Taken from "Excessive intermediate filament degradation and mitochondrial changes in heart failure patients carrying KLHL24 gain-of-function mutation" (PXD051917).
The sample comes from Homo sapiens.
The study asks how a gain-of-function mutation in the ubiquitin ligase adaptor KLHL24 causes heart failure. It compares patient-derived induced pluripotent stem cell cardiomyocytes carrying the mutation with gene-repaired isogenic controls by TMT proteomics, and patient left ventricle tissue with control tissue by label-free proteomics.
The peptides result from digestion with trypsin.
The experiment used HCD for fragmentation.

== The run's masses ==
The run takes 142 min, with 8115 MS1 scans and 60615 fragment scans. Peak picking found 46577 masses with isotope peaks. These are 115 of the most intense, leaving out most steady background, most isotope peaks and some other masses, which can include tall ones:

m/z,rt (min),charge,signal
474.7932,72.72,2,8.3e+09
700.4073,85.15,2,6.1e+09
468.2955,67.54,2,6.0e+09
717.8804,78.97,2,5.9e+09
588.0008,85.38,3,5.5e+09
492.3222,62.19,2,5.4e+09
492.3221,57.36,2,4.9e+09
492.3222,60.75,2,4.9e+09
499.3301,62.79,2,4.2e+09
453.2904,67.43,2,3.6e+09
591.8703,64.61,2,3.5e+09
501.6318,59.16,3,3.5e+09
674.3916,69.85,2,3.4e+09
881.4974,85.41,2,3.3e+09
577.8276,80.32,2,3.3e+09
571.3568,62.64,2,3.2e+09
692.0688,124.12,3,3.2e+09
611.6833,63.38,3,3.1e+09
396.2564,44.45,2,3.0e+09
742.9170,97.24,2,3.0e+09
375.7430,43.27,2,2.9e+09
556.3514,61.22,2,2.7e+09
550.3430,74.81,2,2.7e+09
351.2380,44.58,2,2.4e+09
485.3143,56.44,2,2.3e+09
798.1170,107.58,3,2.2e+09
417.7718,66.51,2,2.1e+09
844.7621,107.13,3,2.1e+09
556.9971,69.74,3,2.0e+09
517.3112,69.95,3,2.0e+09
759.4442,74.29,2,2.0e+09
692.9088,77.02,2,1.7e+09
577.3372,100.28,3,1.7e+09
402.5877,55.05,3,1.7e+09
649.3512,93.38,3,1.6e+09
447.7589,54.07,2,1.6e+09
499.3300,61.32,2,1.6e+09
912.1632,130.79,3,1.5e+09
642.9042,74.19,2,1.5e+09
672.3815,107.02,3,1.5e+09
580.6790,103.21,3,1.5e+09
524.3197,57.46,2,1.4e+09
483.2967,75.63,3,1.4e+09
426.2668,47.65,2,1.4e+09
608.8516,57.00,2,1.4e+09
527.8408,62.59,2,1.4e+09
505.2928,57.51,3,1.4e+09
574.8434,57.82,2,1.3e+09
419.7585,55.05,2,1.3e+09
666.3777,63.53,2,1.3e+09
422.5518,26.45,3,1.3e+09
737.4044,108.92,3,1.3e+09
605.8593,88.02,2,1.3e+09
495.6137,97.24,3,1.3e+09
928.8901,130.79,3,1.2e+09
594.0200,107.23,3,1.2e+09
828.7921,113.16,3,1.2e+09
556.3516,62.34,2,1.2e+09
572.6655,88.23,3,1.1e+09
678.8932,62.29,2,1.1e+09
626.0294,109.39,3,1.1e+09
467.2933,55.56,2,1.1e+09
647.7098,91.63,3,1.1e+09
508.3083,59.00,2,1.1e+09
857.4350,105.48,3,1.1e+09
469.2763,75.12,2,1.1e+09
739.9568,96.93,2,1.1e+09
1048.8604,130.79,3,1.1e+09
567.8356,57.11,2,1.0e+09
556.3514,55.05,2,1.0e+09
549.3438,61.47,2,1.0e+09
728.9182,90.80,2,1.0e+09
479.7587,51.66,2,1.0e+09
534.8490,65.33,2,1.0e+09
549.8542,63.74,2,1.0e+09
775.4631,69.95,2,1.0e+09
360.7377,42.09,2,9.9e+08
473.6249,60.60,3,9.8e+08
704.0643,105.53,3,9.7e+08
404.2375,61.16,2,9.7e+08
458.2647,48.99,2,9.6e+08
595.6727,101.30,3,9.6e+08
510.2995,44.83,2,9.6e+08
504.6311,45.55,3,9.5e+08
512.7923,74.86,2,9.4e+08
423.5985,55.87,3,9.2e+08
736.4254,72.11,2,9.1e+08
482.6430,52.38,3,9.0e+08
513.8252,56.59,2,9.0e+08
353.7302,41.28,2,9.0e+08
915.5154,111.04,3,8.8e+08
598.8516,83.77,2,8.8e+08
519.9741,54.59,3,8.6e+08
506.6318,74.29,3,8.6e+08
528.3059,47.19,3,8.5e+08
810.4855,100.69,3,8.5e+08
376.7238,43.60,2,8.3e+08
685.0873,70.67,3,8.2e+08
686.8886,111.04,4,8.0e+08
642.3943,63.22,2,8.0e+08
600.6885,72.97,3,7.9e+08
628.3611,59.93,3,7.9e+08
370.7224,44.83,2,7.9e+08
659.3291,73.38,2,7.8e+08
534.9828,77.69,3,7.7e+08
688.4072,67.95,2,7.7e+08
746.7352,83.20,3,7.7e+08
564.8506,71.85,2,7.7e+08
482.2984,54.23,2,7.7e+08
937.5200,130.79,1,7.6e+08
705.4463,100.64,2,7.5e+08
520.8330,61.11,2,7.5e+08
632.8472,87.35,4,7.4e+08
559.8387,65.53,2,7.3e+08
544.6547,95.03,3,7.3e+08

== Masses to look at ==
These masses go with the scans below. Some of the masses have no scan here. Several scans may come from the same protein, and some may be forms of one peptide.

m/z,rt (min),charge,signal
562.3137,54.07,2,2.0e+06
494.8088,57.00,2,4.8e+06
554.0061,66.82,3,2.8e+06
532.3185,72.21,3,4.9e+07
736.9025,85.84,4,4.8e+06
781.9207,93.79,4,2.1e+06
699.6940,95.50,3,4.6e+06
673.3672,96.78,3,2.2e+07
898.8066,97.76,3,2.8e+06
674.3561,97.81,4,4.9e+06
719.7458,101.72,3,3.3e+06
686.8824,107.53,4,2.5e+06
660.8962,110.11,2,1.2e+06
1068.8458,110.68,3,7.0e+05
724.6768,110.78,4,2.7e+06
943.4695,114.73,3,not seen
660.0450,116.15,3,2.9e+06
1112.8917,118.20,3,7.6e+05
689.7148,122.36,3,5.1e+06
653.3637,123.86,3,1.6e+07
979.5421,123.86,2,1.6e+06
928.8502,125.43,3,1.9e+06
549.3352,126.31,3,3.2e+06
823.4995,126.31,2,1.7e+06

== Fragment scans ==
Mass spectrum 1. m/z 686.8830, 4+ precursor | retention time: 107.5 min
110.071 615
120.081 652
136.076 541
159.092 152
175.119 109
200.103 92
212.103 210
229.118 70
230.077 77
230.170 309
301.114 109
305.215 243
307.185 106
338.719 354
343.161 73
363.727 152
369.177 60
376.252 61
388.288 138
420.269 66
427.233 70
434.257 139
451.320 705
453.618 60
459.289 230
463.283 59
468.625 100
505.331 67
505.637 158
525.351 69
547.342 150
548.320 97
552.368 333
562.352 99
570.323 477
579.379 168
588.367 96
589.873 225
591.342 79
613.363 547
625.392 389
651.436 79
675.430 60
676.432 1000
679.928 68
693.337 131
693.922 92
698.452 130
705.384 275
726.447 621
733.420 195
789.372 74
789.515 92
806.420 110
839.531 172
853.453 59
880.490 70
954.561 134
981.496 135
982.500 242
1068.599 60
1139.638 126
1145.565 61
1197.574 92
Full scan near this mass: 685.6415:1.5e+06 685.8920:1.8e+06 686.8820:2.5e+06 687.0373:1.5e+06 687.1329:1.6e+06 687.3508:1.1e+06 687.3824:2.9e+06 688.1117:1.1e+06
Possible peptides:
  [TMTpro]-PGPGLLDNAIDSGSSAAQLPQK[TMTpro] | 0.99
From: Syndecan-3 (SDC3, O75056)
Ion assignments:
451.320: y1
579.379: y2
676.432: y3
338.719: y3^2
789.515: y4
459.289: b2
613.363: b4
726.447: b5
839.531: b6
954.561: b7
1068.599: b8
1139.638: b9
562.352: y2-NH3
698.452: a5
212.103: int. GPG
301.114: int. DNA
343.161: int. LDN
305.215: cleaved tag

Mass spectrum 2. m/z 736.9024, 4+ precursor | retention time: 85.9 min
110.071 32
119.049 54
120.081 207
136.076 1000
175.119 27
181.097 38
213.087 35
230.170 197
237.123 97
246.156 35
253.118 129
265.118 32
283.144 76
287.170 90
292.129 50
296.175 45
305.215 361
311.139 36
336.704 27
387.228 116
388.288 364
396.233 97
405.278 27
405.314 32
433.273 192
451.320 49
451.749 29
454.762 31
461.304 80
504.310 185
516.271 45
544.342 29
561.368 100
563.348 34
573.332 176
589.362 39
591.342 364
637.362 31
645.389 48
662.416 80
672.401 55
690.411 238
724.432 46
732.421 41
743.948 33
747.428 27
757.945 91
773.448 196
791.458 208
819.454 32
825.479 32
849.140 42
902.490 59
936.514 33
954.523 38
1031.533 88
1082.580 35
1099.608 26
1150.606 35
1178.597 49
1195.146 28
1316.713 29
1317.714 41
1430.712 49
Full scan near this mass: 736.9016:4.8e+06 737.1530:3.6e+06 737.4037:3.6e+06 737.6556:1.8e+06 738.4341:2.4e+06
Possible peptides:
  [TMTpro]-QASVTYQK[TMTpro]PDK[TMTpro]QEEFYA | 0.99
From: Syndecan-3 (SDC3, O75056)
Ion assignments:
253.118: y2
1430.712: y9
433.273: b1
504.310: b2
591.342: b3
690.411: b4
791.458: b5
954.523: b6
1082.580: b7
757.945: b8^2
849.140: b14^3
573.332: b3-H2O
672.401: b4-H2O
773.448: b5-H2O
936.514: b6-H2O
405.278: a1
563.348: a3
662.416: a4
213.087: int. PD
237.123: int. TY-CO
265.118: int. TY
283.144: int. FY-CO
292.129: int. YQ
311.139: int. FY
561.368: int. QK[TMTpro]
645.389: int. K[TMTpro]PD
724.432: int. YQK[TMTpro]
819.454: int. K[TMTpro]QEE
825.479: int. TYQK[TMTpro]
902.490: int. PDK[TMTpro]QE
1031.533: int. PDK[TMTpro]QEE
120.081: imm. F
136.076: imm. Y
305.215: cleaved tag

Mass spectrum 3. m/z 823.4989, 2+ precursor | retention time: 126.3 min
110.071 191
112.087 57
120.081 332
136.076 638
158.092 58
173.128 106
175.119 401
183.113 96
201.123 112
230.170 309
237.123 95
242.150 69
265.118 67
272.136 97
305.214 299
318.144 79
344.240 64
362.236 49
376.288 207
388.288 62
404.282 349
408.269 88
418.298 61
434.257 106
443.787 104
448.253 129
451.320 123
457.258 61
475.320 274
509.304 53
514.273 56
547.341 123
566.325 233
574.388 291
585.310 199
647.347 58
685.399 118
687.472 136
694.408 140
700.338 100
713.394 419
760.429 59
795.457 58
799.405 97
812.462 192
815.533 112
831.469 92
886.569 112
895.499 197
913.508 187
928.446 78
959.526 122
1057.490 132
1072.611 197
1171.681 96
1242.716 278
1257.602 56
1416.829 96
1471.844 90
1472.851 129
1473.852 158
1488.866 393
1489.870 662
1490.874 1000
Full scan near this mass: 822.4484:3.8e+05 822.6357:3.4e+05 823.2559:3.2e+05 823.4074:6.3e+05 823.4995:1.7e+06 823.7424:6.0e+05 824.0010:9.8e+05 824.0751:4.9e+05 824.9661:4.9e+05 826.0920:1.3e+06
Possible peptides:
  [TMTpro]-VAVLQALASTVNR | 0.99
From: Small ribosomal subunit protein mS39 (PTCD3, Q96EY7)
Ion assignments:
175.119: y1
647.347: y6
760.429: y7
831.469: y8
959.526: y9
1072.611: y10
1171.681: y11
1242.716: y12
404.282: b1
475.320: b2
574.388: b3
687.472: b4
815.533: b5
886.569: b6
158.092: y1-NH3
272.136: y2-NH3
376.288: a1
112.087: imm. R-NH3
305.214: cleaved tag

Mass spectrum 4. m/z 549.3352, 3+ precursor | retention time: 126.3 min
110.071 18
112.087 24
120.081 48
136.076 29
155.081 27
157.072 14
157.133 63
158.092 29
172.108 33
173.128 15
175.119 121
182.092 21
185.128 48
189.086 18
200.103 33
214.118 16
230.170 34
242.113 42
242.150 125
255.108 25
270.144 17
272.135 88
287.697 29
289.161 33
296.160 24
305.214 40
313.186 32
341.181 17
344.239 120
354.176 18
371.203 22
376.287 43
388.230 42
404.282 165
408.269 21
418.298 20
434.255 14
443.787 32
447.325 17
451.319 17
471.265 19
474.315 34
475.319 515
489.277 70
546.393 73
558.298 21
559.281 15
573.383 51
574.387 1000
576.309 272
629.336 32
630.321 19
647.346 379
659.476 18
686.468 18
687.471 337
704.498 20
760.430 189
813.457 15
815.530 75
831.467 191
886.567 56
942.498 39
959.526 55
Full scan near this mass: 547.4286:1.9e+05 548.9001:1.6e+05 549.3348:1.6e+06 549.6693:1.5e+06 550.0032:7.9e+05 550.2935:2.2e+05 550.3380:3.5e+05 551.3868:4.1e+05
The same neutral mass as scan 3, at another charge and at about the same time. Shared peaks include scan 3's b4, b5, b6, y1, y6, y7, y8 and y9.
Possible peptides:
  [TMTpro]-VAVLQALASTVNR | 0.99
From: Small ribosomal subunit protein mS39 (PTCD3, Q96EY7)
Ion assignments:
175.119: y1
289.161: y2
388.230: y3
489.277: y4
576.309: y5
647.346: y6
760.430: y7
831.467: y8
959.526: y9
404.282: b1
475.319: b2
574.387: b3
687.471: b4
815.530: b5
886.567: b6
158.092: y1-NH3
272.135: y2-NH3
371.203: y3-NH3
471.265: y4-H2O
558.298: y5-H2O
559.281: y5-NH3
629.336: y6-H2O
630.321: y6-NH3
813.457: y8-H2O
942.498: y9-NH3
376.287: a1
447.325: a2
546.393: a3
659.476: a4
157.133: int. AL-CO
172.108: int. QA-CO
185.128: int. AL
189.086: int. ST
200.103: int. QA
214.118: int. VN
242.150: int. LQ
313.186: int. LQA
112.087: imm. R-NH3
305.214: cleaved tag

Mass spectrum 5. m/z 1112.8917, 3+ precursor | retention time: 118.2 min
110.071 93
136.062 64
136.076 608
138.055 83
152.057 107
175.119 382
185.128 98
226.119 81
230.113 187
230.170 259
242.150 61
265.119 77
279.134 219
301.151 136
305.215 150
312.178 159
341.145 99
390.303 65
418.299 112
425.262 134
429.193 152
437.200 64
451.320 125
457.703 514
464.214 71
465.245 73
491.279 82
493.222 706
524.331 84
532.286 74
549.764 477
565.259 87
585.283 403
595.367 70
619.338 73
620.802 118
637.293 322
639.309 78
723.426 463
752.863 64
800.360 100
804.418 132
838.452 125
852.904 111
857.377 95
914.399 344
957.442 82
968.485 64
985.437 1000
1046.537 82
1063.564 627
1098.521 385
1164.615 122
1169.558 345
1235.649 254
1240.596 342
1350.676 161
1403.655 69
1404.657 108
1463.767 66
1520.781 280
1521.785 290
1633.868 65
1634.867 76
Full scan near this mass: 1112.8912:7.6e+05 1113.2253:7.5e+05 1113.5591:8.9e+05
Possible peptides:
  [TMTpro]-C[Carbamidomethyl]GDYGGALAAYTQALGLDATPQDQAVLHR | 0.99
From: Protein unc-45 homolog A (UNC45A, Q9H3U1)
Ion assignments:
175.119: y1
312.178: y2
425.262: y3
524.331: y4
595.367: y5
723.426: y6
838.452: y7
1063.564: y9
532.286: y9^2
1164.615: y10
1235.649: y11
1350.676: y12
1463.767: y13
1520.781: y14
1633.868: y15
465.245: b1
637.293: b3
800.360: b4
857.377: b5
914.399: b6
985.437: b7
1098.521: b8
1169.558: b9
1240.596: b10
1403.655: b11
1046.537: y9-NH3
957.442: a7
185.128: int. AL
226.119: int. PQ
230.113: int. TQ
242.150: int. GAL
265.119: int. YT
301.151: int. TQA
341.145: int. PQD
464.214: int. AYTQ
639.309: int. PQDQAV
110.071: imm. H
136.076: imm. Y
305.215: cleaved tag
1404.657: b11+i
1521.785: y14+i
1634.867: y15+i

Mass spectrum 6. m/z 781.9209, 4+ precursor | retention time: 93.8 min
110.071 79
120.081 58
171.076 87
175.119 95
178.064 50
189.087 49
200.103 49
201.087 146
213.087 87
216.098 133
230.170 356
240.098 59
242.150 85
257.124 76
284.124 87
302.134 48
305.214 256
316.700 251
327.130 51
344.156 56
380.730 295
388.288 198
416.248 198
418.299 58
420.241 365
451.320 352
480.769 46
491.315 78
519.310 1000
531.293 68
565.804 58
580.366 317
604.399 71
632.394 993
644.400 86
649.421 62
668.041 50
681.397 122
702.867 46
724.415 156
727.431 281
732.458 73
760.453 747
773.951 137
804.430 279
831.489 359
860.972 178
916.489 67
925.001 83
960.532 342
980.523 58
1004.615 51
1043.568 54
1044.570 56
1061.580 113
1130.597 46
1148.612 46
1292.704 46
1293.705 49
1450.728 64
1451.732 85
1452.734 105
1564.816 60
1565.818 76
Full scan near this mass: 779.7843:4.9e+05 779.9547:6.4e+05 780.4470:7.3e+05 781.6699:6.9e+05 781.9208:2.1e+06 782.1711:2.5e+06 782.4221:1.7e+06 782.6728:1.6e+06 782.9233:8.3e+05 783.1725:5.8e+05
Possible peptides:
  [TMTpro]-DVLQAETSQQLC[Carbamidomethyl]C[Carbamidomethyl]QK[TMTpro]FEK[TMTpro] | 0.99
From: Sorting nexin-6 (SNX6, Q9UNH7)
Ion assignments:
451.320: y1
580.366: y2
727.431: y3
644.400: y5^2
724.415: y6^2
804.430: y7^2
860.972: y8^2
925.001: y9^2
420.241: b1
519.310: b2
632.394: b3
760.453: b4
831.489: b5
960.532: b6
1061.580: b7
1148.612: b8
916.489: y9-NH3^2
980.523: y10-NH3^2
1043.568: b7-H2O
1130.597: b8-H2O
491.315: a2
604.399: a3
732.458: a4
171.076: int. TS-H2O
189.087: int. TS
200.103: int. QA
201.087: int. AE
216.098: int. SQ
242.150: int. LQ
257.124: int. QQ
284.124: int. AET-H2O
302.134: int. AET
344.156: int. SQQ
120.081: imm. F
305.214: cleaved tag
1044.570: b7-H2O+i

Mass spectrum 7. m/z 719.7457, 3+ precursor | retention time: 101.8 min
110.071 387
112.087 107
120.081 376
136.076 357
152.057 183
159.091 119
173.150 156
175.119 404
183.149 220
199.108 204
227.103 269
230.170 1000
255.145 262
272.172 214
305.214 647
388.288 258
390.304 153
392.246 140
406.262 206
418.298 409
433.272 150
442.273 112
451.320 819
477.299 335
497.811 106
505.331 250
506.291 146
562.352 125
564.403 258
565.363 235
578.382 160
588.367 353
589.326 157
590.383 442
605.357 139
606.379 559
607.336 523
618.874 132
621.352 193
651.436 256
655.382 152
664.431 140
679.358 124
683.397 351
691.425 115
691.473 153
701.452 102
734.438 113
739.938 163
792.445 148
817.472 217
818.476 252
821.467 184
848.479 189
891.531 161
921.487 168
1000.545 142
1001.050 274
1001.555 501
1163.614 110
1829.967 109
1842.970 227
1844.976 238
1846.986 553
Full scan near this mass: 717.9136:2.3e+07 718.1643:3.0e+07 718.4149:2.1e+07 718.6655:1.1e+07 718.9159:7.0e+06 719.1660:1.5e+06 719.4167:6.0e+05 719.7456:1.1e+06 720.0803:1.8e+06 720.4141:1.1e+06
Possible peptides:
  [TMTpro]-QK[TMTpro]ELEEIYMLPR | 0.99
From: Chromodomain-helicase-DNA-binding protein 1 (CHD1, O14646) (or a close relative)
Ion assignments:
175.119: y1
272.172: y2
679.358: y5
792.445: y6
921.487: y7
1163.614: y9
433.272: b1
497.811: b3^2
618.874: b5^2
683.397: b6^2
739.938: b7^2
821.467: b8^2
255.145: y2-NH3
112.087: imm. R-NH3
136.076: imm. Y
305.214: cleaved tag
Probable second peptide in the scan: [TMTpro]-TSQLNVGTSTDVSLK[TMTpro], charge 3, m/z 720.08; its peaks: y1 451.320, y2 564.403, b3 621.352, y3 651.436, b4 734.438, b5 848.479

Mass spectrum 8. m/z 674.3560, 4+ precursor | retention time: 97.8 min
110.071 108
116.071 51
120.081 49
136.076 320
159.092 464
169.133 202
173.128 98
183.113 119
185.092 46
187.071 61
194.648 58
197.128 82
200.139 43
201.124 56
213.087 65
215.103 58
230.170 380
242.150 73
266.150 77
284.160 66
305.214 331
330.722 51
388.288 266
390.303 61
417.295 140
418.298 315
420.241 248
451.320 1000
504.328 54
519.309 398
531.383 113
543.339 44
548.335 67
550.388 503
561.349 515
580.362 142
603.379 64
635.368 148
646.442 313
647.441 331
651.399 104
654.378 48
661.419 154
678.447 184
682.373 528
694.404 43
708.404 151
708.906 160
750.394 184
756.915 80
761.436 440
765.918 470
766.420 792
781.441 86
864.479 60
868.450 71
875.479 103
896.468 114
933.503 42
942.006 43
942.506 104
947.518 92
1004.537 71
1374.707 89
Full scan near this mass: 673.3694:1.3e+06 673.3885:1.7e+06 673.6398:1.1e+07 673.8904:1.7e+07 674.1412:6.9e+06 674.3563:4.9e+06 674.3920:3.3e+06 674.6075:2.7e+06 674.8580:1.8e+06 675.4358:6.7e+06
Possible peptides:
  [TMTpro]-ILDDWGETC[Carbamidomethyl]K[TMTpro]GC[Carbamidomethyl]AEK[TMTpro] | 0.99
From: Mesencephalic astrocyte-derived neurotrophic factor (MANF, P55145)
Ion assignments:
451.320: y1
580.362: y2
651.399: y3
868.450: y5
418.298: b1
531.383: b2
761.436: b4
947.518: b5
1004.537: b6
390.303: a1
159.092: imm. W
305.214: cleaved tag

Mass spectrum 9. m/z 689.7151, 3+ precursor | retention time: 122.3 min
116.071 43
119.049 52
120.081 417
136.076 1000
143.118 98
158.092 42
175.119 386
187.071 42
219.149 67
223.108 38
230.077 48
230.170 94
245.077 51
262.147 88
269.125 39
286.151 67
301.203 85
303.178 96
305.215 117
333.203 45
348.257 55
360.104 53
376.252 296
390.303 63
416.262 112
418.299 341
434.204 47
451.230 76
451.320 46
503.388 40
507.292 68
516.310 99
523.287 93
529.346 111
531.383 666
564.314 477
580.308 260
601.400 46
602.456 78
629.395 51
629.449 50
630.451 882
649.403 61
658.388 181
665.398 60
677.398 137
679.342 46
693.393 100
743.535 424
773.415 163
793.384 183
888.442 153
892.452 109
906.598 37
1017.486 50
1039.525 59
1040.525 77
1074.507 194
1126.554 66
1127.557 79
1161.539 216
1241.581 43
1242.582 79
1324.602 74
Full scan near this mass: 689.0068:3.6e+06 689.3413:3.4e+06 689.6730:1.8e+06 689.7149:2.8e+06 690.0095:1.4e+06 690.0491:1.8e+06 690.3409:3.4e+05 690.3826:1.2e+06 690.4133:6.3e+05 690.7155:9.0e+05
Possible peptides:
  [TMTpro]-LLVLYSGEDDELLQR | 0.99
From: Protein unc-45 homolog A (UNC45A, Q9H3U1)
Ion assignments:
175.119: y1
303.178: y2
416.262: y3
529.346: y4
658.388: y5
773.415: y6
888.442: y7
1017.486: y8
1074.507: y9
1161.539: y10
1324.602: y11
418.299: b1
531.383: b2
630.451: b3
743.535: b4
906.598: b5
158.092: y1-NH3
286.151: y2-NH3
390.303: a1
503.388: a2
602.456: a3
187.071: int. GE
245.077: int. ED
360.104: int. EDD
136.076: imm. Y
305.215: cleaved tag

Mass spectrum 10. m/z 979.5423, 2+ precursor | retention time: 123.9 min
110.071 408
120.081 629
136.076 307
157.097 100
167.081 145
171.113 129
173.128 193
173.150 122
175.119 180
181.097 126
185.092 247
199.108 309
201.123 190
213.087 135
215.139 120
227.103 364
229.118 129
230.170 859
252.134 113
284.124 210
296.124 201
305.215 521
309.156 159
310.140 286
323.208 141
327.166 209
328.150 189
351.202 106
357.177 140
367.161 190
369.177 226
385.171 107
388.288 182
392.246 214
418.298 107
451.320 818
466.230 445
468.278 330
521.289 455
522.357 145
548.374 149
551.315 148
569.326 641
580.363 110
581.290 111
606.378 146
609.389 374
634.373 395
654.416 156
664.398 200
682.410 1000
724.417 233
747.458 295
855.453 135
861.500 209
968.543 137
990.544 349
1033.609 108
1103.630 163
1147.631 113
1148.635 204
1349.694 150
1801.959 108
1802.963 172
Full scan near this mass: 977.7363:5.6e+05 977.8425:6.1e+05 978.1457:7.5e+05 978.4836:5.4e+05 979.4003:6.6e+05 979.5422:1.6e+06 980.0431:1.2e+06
Possible peptides:
  [TMTpro]-SELLNELMDSAK[TMTpro] | 0.99
From: Small ribosomal subunit protein mS39 (PTCD3, Q96EY7)
Ion assignments:
451.320: y1
522.357: y2
609.389: y3
724.417: y4
855.453: y5
968.543: y6
392.246: b1
521.289: b2
634.373: b3
747.458: b4
861.500: b5
990.544: b6
1103.630: b7
1349.694: b9
606.378: a3
357.177: int. LNE
305.215: cleaved tag

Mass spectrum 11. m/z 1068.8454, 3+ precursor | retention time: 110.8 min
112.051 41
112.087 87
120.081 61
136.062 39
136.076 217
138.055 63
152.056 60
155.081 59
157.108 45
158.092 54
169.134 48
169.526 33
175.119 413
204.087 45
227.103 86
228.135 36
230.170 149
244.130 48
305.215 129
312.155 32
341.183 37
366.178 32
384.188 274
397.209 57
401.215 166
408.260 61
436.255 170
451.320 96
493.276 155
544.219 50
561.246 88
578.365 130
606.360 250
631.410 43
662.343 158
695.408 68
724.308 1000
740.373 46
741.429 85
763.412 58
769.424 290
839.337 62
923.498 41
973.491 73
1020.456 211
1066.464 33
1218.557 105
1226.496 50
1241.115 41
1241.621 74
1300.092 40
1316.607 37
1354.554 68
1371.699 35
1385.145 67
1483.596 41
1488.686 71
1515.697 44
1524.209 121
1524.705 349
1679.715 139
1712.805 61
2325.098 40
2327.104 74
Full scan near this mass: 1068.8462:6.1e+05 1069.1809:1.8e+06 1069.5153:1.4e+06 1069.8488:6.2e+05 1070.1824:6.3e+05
Possible peptides:
  [TMTpro]-MGLYPGLEGFRPVEQC[Carbamidomethyl]NLDYC[Carbamidomethyl]PER | 0.99
From: Alpha-ketoglutarate-dependent dioxygenase alkB homolog 4 (ALKBH4, Q9NXW9)
Ion assignments:
175.119: y1
401.215: y3
561.246: y4
724.308: y5
839.337: y6
1066.464: y8
1226.496: y9
1354.554: y10
1483.596: y11
1679.715: y13
1020.456: y16^2
1218.557: y20^2
1300.092: y21^2
1385.145: y23^2
436.255: b1
493.276: b2
606.360: b3
769.424: b4
923.498: b6
763.412: b11^2
1241.115: b19^2
1515.697: b23^2
157.108: y1-H2O
158.092: y1-NH3
384.188: y3-NH3
544.219: y4-NH3
408.260: a1
578.365: a3
741.429: a4
155.081: int. PG
227.103: int. PE
228.135: int. NL
397.209: int. PGLE
112.087: imm. R-NH3
120.081: imm. F
136.076: imm. Y
305.215: cleaved tag
1241.621: b19^2+i

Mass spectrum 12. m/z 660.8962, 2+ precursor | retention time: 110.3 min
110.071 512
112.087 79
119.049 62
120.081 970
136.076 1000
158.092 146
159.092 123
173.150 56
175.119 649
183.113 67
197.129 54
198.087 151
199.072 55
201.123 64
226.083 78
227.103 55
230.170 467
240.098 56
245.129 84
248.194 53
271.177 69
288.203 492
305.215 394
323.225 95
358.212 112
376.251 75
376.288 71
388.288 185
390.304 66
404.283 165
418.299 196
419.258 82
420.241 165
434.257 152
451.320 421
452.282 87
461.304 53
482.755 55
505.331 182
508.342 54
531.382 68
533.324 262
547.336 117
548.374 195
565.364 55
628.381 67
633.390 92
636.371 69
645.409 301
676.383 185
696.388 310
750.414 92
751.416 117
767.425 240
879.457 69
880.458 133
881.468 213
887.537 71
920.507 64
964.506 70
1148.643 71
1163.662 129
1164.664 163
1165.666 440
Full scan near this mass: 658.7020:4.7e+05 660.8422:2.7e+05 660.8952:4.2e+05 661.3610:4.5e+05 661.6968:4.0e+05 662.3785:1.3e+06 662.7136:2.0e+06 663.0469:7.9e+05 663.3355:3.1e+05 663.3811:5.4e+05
Possible peptides:
  [TMTpro]-ELEPFLLR | 0.98
From: Chromodomain-helicase-DNA-binding protein 1 (CHD1, O14646)
Ion assignments:
175.119: y1
288.203: y2
645.409: y5
887.537: y7
434.257: b1
547.336: b2
676.383: b3
920.507: b5
158.092: y1-NH3
271.177: y2-NH3
628.381: y5-NH3
358.212: int. PFL
112.087: imm. R-NH3
120.081: imm. F
305.215: cleaved tag

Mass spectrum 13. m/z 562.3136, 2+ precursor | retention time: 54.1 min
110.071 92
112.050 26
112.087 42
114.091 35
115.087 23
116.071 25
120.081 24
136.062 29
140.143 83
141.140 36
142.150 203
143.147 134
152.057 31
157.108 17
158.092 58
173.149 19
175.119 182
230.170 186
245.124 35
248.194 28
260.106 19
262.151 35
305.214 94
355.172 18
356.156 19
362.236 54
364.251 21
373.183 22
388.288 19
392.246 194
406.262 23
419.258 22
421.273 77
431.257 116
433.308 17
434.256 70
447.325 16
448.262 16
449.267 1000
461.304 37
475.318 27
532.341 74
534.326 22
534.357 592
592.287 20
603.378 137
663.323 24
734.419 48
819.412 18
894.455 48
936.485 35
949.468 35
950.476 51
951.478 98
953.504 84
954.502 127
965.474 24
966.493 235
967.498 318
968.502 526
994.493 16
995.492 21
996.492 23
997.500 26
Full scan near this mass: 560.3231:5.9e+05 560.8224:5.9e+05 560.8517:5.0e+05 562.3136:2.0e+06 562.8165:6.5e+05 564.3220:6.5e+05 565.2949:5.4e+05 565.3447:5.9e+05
Possible peptides:
  [TMTpro]-GVAAMQSR | 0.90
From: Transmembrane and coiled-coil domain-containing protein 3 (TMCO3, Q6UWJ1)
Ion assignments:
175.119: y1
262.151: y2
592.287: y5
663.323: y6
362.236: b1
461.304: b2
532.341: b3
603.378: b4
734.419: b5
157.108: y1-H2O
158.092: y1-NH3
245.124: y2-NH3
373.183: y3-NH3
433.308: a2
112.087: imm. R-NH3
305.214: cleaved tag

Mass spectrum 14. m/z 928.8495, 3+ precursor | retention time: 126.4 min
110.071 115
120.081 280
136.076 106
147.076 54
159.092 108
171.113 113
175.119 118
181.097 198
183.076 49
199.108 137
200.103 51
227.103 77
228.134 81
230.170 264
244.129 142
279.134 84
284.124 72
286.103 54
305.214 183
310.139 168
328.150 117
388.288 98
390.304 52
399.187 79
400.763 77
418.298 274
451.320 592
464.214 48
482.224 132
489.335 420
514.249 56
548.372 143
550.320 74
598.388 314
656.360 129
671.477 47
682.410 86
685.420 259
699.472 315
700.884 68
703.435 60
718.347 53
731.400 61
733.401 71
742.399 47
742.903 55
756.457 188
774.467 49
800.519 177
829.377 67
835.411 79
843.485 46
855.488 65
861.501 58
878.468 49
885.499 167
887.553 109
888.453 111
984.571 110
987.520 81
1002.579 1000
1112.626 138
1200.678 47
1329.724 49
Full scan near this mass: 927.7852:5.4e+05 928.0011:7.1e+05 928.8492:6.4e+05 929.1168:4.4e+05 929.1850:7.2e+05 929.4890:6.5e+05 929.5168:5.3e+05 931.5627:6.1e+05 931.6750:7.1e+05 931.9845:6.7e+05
Possible peptides: not identified

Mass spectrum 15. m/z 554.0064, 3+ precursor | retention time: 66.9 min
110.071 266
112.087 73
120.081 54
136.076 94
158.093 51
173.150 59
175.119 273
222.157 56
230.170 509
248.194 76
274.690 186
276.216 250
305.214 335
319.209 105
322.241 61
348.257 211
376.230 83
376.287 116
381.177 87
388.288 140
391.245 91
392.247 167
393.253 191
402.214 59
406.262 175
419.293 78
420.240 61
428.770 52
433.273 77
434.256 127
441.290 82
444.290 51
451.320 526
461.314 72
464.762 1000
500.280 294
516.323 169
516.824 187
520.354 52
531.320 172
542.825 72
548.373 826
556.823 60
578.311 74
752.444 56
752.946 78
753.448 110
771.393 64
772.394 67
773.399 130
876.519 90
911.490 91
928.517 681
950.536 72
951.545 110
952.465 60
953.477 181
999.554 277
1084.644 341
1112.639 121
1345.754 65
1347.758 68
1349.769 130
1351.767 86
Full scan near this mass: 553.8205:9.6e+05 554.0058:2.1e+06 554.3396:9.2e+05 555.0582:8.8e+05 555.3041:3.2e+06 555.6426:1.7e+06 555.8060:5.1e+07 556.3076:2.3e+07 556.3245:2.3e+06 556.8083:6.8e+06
Possible peptides:
  [TMTpro]-RSPPADAIPK[TMTpro] | 0.99
From: Regulator of chromosome condensation (RCC1, P18754)
Ion assignments:
451.320: y1
548.373: y2
274.690: y2^2
461.314: b1
928.517: b6
464.762: b6^2
999.554: b7
500.280: b7^2
1112.639: b8
556.823: b8^2
531.320: b2-NH3
911.490: b6-NH3
520.354: a2
1084.644: a8
381.177: int. PPAD
112.087: imm. R-NH3
305.214: cleaved tag

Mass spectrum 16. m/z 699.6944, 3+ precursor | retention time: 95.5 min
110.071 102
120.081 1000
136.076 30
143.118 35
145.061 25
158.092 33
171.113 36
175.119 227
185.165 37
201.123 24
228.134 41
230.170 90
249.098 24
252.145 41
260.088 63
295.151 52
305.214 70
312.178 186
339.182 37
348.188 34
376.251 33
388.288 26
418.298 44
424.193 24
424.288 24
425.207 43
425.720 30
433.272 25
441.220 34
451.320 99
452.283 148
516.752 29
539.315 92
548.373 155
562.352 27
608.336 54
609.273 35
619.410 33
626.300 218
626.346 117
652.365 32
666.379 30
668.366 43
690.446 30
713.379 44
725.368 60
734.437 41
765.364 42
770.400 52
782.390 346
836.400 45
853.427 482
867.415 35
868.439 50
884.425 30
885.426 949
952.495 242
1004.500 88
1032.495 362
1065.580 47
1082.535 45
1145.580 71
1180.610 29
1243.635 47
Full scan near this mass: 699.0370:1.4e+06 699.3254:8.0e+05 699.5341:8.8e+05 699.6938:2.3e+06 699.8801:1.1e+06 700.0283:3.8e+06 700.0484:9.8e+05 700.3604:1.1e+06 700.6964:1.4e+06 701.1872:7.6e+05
Possible peptides:
  [TMTpro]-FSSSGDFLVAGVGQEHR | 0.99
From: U3 small nucleolar RNA-interacting protein 2 (RRP9, O43818)
Ion assignments:
175.119: y1
312.178: y2
441.220: y3
626.300: y5
725.368: y6
782.390: y7
853.427: y8
952.495: y9
1065.580: y10
452.283: b1
539.315: b2
626.346: b3
713.379: b4
770.400: b5
885.426: b6
1032.495: b7
1145.580: b8
158.092: y1-NH3
295.151: y2-NH3
424.193: y3-NH3
609.273: y5-NH3
765.364: y7-NH3
836.400: y8-NH3
608.336: b3-H2O
867.415: b6-H2O
424.288: a1
1004.500: a7
143.118: int. VA-CO
145.061: int. SG
171.113: int. VA
228.134: int. VAG
260.088: int. SGD
110.071: imm. H
120.081: imm. F
305.214: cleaved tag

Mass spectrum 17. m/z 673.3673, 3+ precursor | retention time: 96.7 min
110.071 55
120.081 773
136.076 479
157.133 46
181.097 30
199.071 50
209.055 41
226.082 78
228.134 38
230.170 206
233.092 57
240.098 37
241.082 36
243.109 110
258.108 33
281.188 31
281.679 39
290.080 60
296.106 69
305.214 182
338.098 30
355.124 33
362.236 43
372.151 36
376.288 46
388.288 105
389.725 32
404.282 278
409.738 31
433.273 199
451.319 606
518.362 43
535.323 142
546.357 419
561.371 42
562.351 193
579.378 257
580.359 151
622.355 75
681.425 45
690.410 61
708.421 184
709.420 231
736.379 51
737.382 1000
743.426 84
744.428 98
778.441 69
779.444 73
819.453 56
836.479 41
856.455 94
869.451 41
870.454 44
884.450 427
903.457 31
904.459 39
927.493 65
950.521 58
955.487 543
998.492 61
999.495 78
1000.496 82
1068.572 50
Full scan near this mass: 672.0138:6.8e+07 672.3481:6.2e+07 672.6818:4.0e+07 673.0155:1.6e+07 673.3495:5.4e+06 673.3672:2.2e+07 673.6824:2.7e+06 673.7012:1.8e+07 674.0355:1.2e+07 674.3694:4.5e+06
Possible peptides:
  [TMTpro]-VMSDFAINQEQK[TMTpro] | 0.99
From: Small ribosomal subunit protein mS39 (PTCD3, Q96EY7)
Ion assignments:
451.319: y1
579.378: y2
708.421: y3
836.479: y4
950.521: y5
404.282: b1
535.323: b2
622.355: b3
737.382: b4
884.450: b5
955.487: b6
1068.572: b7
561.371: y2-H2O
562.351: y2-NH3
281.679: y2-NH3^2
690.410: y3-H2O
819.453: y4-NH3
409.738: y4-H2O^2
376.288: a1
856.455: a5
927.493: a6
228.134: int. IN
240.098: int. QE-H2O
243.109: int. NQ
258.108: int. QE
372.151: int. NQE
120.081: imm. F
305.214: cleaved tag
Probable second peptide in the scan: [TMTpro]-GALYC[Carbamidomethyl]ELC[Carbamidomethyl]YEK[TMTpro], charge 3, m/z 672.01; its peaks: b2 433.273, b3 546.357, y2 580.359, b4 709.420, y3 743.426, b5 869.451, y4 903.457, b6 998.492

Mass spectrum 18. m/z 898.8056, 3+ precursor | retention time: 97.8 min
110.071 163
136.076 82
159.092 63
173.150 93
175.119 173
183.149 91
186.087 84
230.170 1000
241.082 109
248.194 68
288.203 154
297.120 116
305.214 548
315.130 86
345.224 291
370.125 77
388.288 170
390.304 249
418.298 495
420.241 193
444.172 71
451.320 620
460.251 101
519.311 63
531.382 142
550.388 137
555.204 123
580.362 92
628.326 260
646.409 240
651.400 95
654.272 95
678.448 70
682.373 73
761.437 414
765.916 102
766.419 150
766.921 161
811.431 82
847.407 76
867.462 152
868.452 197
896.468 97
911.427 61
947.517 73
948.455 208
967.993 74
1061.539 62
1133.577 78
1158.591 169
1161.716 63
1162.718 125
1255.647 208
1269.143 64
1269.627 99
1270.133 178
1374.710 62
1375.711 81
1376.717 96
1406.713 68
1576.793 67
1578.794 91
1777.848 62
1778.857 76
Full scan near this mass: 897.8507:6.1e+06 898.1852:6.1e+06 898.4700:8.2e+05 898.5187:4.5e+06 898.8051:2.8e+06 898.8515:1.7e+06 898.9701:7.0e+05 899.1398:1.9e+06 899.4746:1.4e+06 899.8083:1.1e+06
Same neutral mass as scan 8, at another charge and at about the same time. Shared peaks include scan 8's b1, b2, b4, b5, y1, y2, y3 and y5.
Possible peptides:
  [TMTpro]-ILDDWGETC[Carbamidomethyl]K[TMTpro]GC[Carbamidomethyl]AEK[TMTpro] | 0.99
From: Mesencephalic astrocyte-derived neurotrophic factor (MANF, P55145)
Ion assignments:
451.320: y1
580.362: y2
651.400: y3
811.431: y4
868.452: y5
418.298: b1
531.382: b2
646.409: b3
761.437: b4
947.517: b5
1133.577: b7
390.304: a1
159.092: imm. W
305.214: cleaved tag
Probable second peptide in the scan: [TMTpro]-DVYVDSK[TMTpro]DPVSSLQVK[TMTpro], charge 3, m/z 897.85; its peaks: b2 519.311, y2 550.388, y3 678.448, b3 682.373, b5 896.468, y8 1161.716

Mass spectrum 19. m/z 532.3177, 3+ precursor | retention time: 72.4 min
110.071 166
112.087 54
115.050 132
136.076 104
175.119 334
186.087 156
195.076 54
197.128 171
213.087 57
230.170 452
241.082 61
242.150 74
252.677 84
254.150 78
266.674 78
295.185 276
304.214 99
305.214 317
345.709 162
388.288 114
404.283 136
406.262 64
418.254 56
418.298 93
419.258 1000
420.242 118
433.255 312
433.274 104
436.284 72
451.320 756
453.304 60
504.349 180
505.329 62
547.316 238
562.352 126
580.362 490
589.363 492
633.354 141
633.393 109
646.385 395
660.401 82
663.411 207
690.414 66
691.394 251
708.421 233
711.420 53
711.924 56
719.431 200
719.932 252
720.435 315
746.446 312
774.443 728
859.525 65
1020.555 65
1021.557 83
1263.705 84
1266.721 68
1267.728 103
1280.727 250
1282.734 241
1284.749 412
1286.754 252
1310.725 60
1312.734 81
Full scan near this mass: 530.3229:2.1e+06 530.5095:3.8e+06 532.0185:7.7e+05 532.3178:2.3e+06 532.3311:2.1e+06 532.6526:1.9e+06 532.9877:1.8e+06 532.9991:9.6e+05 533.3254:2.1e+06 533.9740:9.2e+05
Possible peptides:
  [TMTpro]-NIGGQIQEK[TMTpro] | 0.99
From: Protein unc-45 homolog A (UNC45A, Q9H3U1)
Ion assignments:
451.320: y1
580.362: y2
708.421: y3
419.258: b1
589.363: b3
646.385: b4
774.443: b5
562.352: y2-H2O
690.414: y3-H2O
691.394: y3-NH3
345.709: y3-H2O^2
504.349: a2
746.446: a5
305.214: cleaved tag

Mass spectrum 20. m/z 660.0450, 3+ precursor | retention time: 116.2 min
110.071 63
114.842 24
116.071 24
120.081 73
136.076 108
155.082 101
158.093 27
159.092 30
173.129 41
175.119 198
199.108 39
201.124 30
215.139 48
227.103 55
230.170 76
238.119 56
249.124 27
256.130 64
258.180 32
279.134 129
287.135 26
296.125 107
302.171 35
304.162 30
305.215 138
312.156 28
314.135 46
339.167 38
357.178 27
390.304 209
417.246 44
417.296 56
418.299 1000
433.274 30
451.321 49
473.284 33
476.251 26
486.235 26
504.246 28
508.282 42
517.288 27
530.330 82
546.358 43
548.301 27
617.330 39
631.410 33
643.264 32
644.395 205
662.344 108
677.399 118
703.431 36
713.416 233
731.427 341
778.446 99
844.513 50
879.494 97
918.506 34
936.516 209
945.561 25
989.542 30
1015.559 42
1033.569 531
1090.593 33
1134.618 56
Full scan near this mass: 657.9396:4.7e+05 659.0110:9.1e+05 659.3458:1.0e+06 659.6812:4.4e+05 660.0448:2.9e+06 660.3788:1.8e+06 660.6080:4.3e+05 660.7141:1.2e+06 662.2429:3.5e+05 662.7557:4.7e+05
Possible peptides:
  [TMTpro]-IPESITPGTTFLIER | 0.99
From: Protocadherin beta-2 (PCDHB2, Q9Y5E7)
Ion assignments:
175.119: y1
304.162: y2
417.246: y3
530.330: y4
677.399: y5
778.446: y6
879.494: y7
936.516: y8
1033.569: y9
517.288: y9^2
1134.618: y10
418.299: b1
644.395: b3
731.427: b4
844.513: b5
945.561: b6
158.093: y1-NH3
287.135: y2-NH3
918.506: y8-H2O
1015.559: y9-H2O
508.282: y9-H2O^2
713.416: b4-H2O
390.304: a1
703.431: a4
155.082: int. PG
173.129: int. SI-CO
199.108: int. TP
201.124: int. SI
215.139: int. IT
227.103: int. PE
238.119: int. TPG-H2O
249.124: int. TF
256.130: int. TPG
296.125: int. PES-H2O
302.171: int. SIT
314.135: int. PES
357.178: int. TPGT
504.246: int. PGTTF
617.330: int. PGTTFL
120.081: imm. F
305.215: cleaved tag

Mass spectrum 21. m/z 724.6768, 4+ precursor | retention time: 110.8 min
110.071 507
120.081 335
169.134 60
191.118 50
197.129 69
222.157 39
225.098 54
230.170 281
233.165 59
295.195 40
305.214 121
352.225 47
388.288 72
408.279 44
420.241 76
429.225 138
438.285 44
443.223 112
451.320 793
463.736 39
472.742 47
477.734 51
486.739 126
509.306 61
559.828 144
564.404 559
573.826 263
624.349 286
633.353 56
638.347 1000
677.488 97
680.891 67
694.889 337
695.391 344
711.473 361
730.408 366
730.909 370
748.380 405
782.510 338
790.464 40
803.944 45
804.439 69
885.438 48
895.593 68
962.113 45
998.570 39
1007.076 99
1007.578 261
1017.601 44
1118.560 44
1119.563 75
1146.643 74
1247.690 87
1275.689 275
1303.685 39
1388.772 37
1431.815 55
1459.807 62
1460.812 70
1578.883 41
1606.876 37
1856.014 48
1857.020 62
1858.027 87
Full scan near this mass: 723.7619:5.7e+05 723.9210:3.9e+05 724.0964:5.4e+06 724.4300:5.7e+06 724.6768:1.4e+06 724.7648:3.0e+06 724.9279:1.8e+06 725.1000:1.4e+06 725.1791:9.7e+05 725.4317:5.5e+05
Possible peptides:
  [TMTpro]-DVNDHSPVFLDK[TMTpro]EILLK[TMTpro] isolated at M+1 | 0.99
From: Protocadherin beta-2 (PCDHB2, Q9Y5E7)
Ion assignments:
451.320: y1
564.404: y2
677.488: y3
962.113: y11^2
420.241: b1
633.353: b3
748.380: b4
885.438: b5
443.223: b5^2
486.739: b6^2
477.734: b6-H2O^2
790.464: int. LDK[TMTpro]E
110.071: imm. H
120.081: imm. F
305.214: cleaved tag

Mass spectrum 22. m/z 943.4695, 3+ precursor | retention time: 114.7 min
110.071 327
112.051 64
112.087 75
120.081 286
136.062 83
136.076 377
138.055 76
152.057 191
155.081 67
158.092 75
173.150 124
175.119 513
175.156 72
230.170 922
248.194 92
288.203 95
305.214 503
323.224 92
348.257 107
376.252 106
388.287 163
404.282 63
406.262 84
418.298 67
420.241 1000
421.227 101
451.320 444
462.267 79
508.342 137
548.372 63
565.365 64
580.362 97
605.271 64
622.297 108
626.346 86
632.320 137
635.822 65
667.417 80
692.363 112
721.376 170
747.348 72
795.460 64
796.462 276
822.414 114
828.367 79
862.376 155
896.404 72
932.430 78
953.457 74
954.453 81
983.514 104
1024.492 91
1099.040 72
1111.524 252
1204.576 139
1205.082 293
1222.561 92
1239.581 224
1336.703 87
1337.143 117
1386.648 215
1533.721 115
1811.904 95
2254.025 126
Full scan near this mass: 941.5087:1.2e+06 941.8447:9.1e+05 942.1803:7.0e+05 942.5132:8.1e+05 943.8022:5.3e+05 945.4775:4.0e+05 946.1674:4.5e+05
Possible peptides:
  [TMTpro]-DPDDDK[TMTpro]FFQSAMSIC[Carbamidomethyl]SSLR isolated at M+1 | 0.99
From: Small ribosomal subunit protein mS39 (PTCD3, Q96EY7)
Ion assignments:
175.119: y1
288.203: y2
462.267: y4
622.297: y5
822.414: y7
953.457: y8
1024.492: y9
1111.524: y10
1239.581: y11
1386.648: y12
1533.721: y13
983.514: y14^2
1204.576: y18^2
420.241: b1
632.320: b3
747.348: b4
862.376: b5
721.376: b7^2
158.092: y1-NH3
605.271: y5-NH3
1222.561: y11-NH3
112.087: imm. R-NH3
120.081: imm. F
305.214: cleaved tag
954.453: y8+i
1205.082: y18^2+i

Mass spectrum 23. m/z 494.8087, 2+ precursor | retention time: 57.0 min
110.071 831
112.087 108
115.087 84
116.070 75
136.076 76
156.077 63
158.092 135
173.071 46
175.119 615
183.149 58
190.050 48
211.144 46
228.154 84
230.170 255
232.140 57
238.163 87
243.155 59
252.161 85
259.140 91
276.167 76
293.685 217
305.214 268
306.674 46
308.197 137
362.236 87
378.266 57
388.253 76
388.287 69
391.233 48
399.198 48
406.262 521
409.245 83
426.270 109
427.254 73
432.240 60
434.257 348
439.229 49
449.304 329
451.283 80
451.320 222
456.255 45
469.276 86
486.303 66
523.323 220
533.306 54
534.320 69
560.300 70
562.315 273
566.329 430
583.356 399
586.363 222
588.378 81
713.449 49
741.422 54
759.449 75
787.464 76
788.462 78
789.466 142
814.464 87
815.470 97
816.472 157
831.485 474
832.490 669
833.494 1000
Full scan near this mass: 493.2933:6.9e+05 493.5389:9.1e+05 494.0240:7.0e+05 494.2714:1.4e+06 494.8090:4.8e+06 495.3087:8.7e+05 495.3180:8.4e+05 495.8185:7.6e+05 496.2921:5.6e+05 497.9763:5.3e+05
Possible peptides: not identified

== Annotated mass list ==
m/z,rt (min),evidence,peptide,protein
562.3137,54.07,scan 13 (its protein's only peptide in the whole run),[TMTpro]-GVAAMQSR,TMCO3 (rests on one peptide)
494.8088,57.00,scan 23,unknown,-
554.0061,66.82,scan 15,[TMTpro]-RSPPADAIPK[TMTpro],RCC1
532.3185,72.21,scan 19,[TMTpro]-NIGGQIQEK[TMTpro],UNC45A
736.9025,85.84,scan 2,[TMTpro]-QASVTYQK[TMTpro]PDK[TMTpro]QEEFYA,SDC3
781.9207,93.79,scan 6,[TMTpro]-DVLQAETSQQLC[Carbamidomethyl]C[Carbamidomethyl]QK[TMTpro]FEK[TMTpro],SNX6
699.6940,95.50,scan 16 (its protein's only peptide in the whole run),[TMTpro]-FSSSGDFLVAGVGQEHR,RRP9 (rests on one peptide)
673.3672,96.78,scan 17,[TMTpro]-VMSDFAINQEQK[TMTpro],PTCD3
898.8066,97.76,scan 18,[TMTpro]-ILDDWGETC[Carbamidomethyl]K[TMTpro]GC[Carbamidomethyl]AEK[TMTpro],MANF
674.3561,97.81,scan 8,[TMTpro]-ILDDWGETC[Carbamidomethyl]K[TMTpro]GC[Carbamidomethyl]AEK[TMTpro],MANF
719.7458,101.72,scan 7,[TMTpro]-QK[TMTpro]ELEEIYMLPR,CHD1 (or a close relative)
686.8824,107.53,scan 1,[TMTpro]-PGPGLLDNAIDSGSSAAQLPQK[TMTpro],SDC3
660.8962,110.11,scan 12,[TMTpro]-ELEPFLLR,CHD1
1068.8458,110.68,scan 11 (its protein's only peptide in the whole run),[TMTpro]-MGLYPGLEGFRPVEQC[Carbamidomethyl]NLDYC[Carbamidomethyl]PER,ALKBH4 (rests on one peptide)
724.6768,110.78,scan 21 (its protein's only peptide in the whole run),[TMTpro]-DVNDHSPVFLDK[TMTpro]EILLK[TMTpro] isolated at M+1,PCDHB2 (rests on one peptide)
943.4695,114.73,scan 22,[TMTpro]-DPDDDK[TMTpro]FFQSAMSIC[Carbamidomethyl]SSLR isolated at M+1,PTCD3
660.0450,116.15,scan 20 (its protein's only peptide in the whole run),[TMTpro]-IPESITPGTTFLIER,PCDHB2 (rests on one peptide)
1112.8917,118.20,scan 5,[TMTpro]-C[Carbamidomethyl]GDYGGALAAYTQALGLDATPQDQAVLHR,UNC45A
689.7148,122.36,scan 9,[TMTpro]-LLVLYSGEDDELLQR,UNC45A
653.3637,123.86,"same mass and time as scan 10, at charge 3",[TMTpro]-SELLNELMDSAK[TMTpro],PTCD3
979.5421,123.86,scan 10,[TMTpro]-SELLNELMDSAK[TMTpro],PTCD3
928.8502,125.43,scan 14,unknown,-
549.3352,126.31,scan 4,[TMTpro]-VAVLQALASTVNR,PTCD3
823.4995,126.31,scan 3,[TMTpro]-VAVLQALASTVNR,PTCD3

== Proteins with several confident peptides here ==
- Scans 1 and 2: 2 peptides of Syndecan-3 (SDC3, O75056). These scans cover residues 356-377 and 426-442 of its 442 residues.
- Scans 3, 4, 10, 17 and 22: 4 peptides of Small ribosomal subunit protein mS39 (PTCD3, Q96EY7). These scans cover residues 68-80, 409-427, 608-619 and 649-660 of its 689 residues.
- Scans 5, 9 and 19: 3 peptides of Protein unc-45 homolog A (UNC45A, Q9H3U1). These scans cover residues 34-62, 134-142 and 822-836 of its 944 residues.
- Scans 7 and 12: 2 peptides of Chromodomain-helicase-DNA-binding protein 1 (CHD1, O14646). These scans cover residues 689-696 and 1061-1072 of its 1710 residues. 1 of the peptides could also come from a close relative.
- Scans 20 and 21: 2 peptides of Protocadherin beta-2 (PCDHB2, Q9Y5E7). These scans cover residues 127-158 of its 798 residues.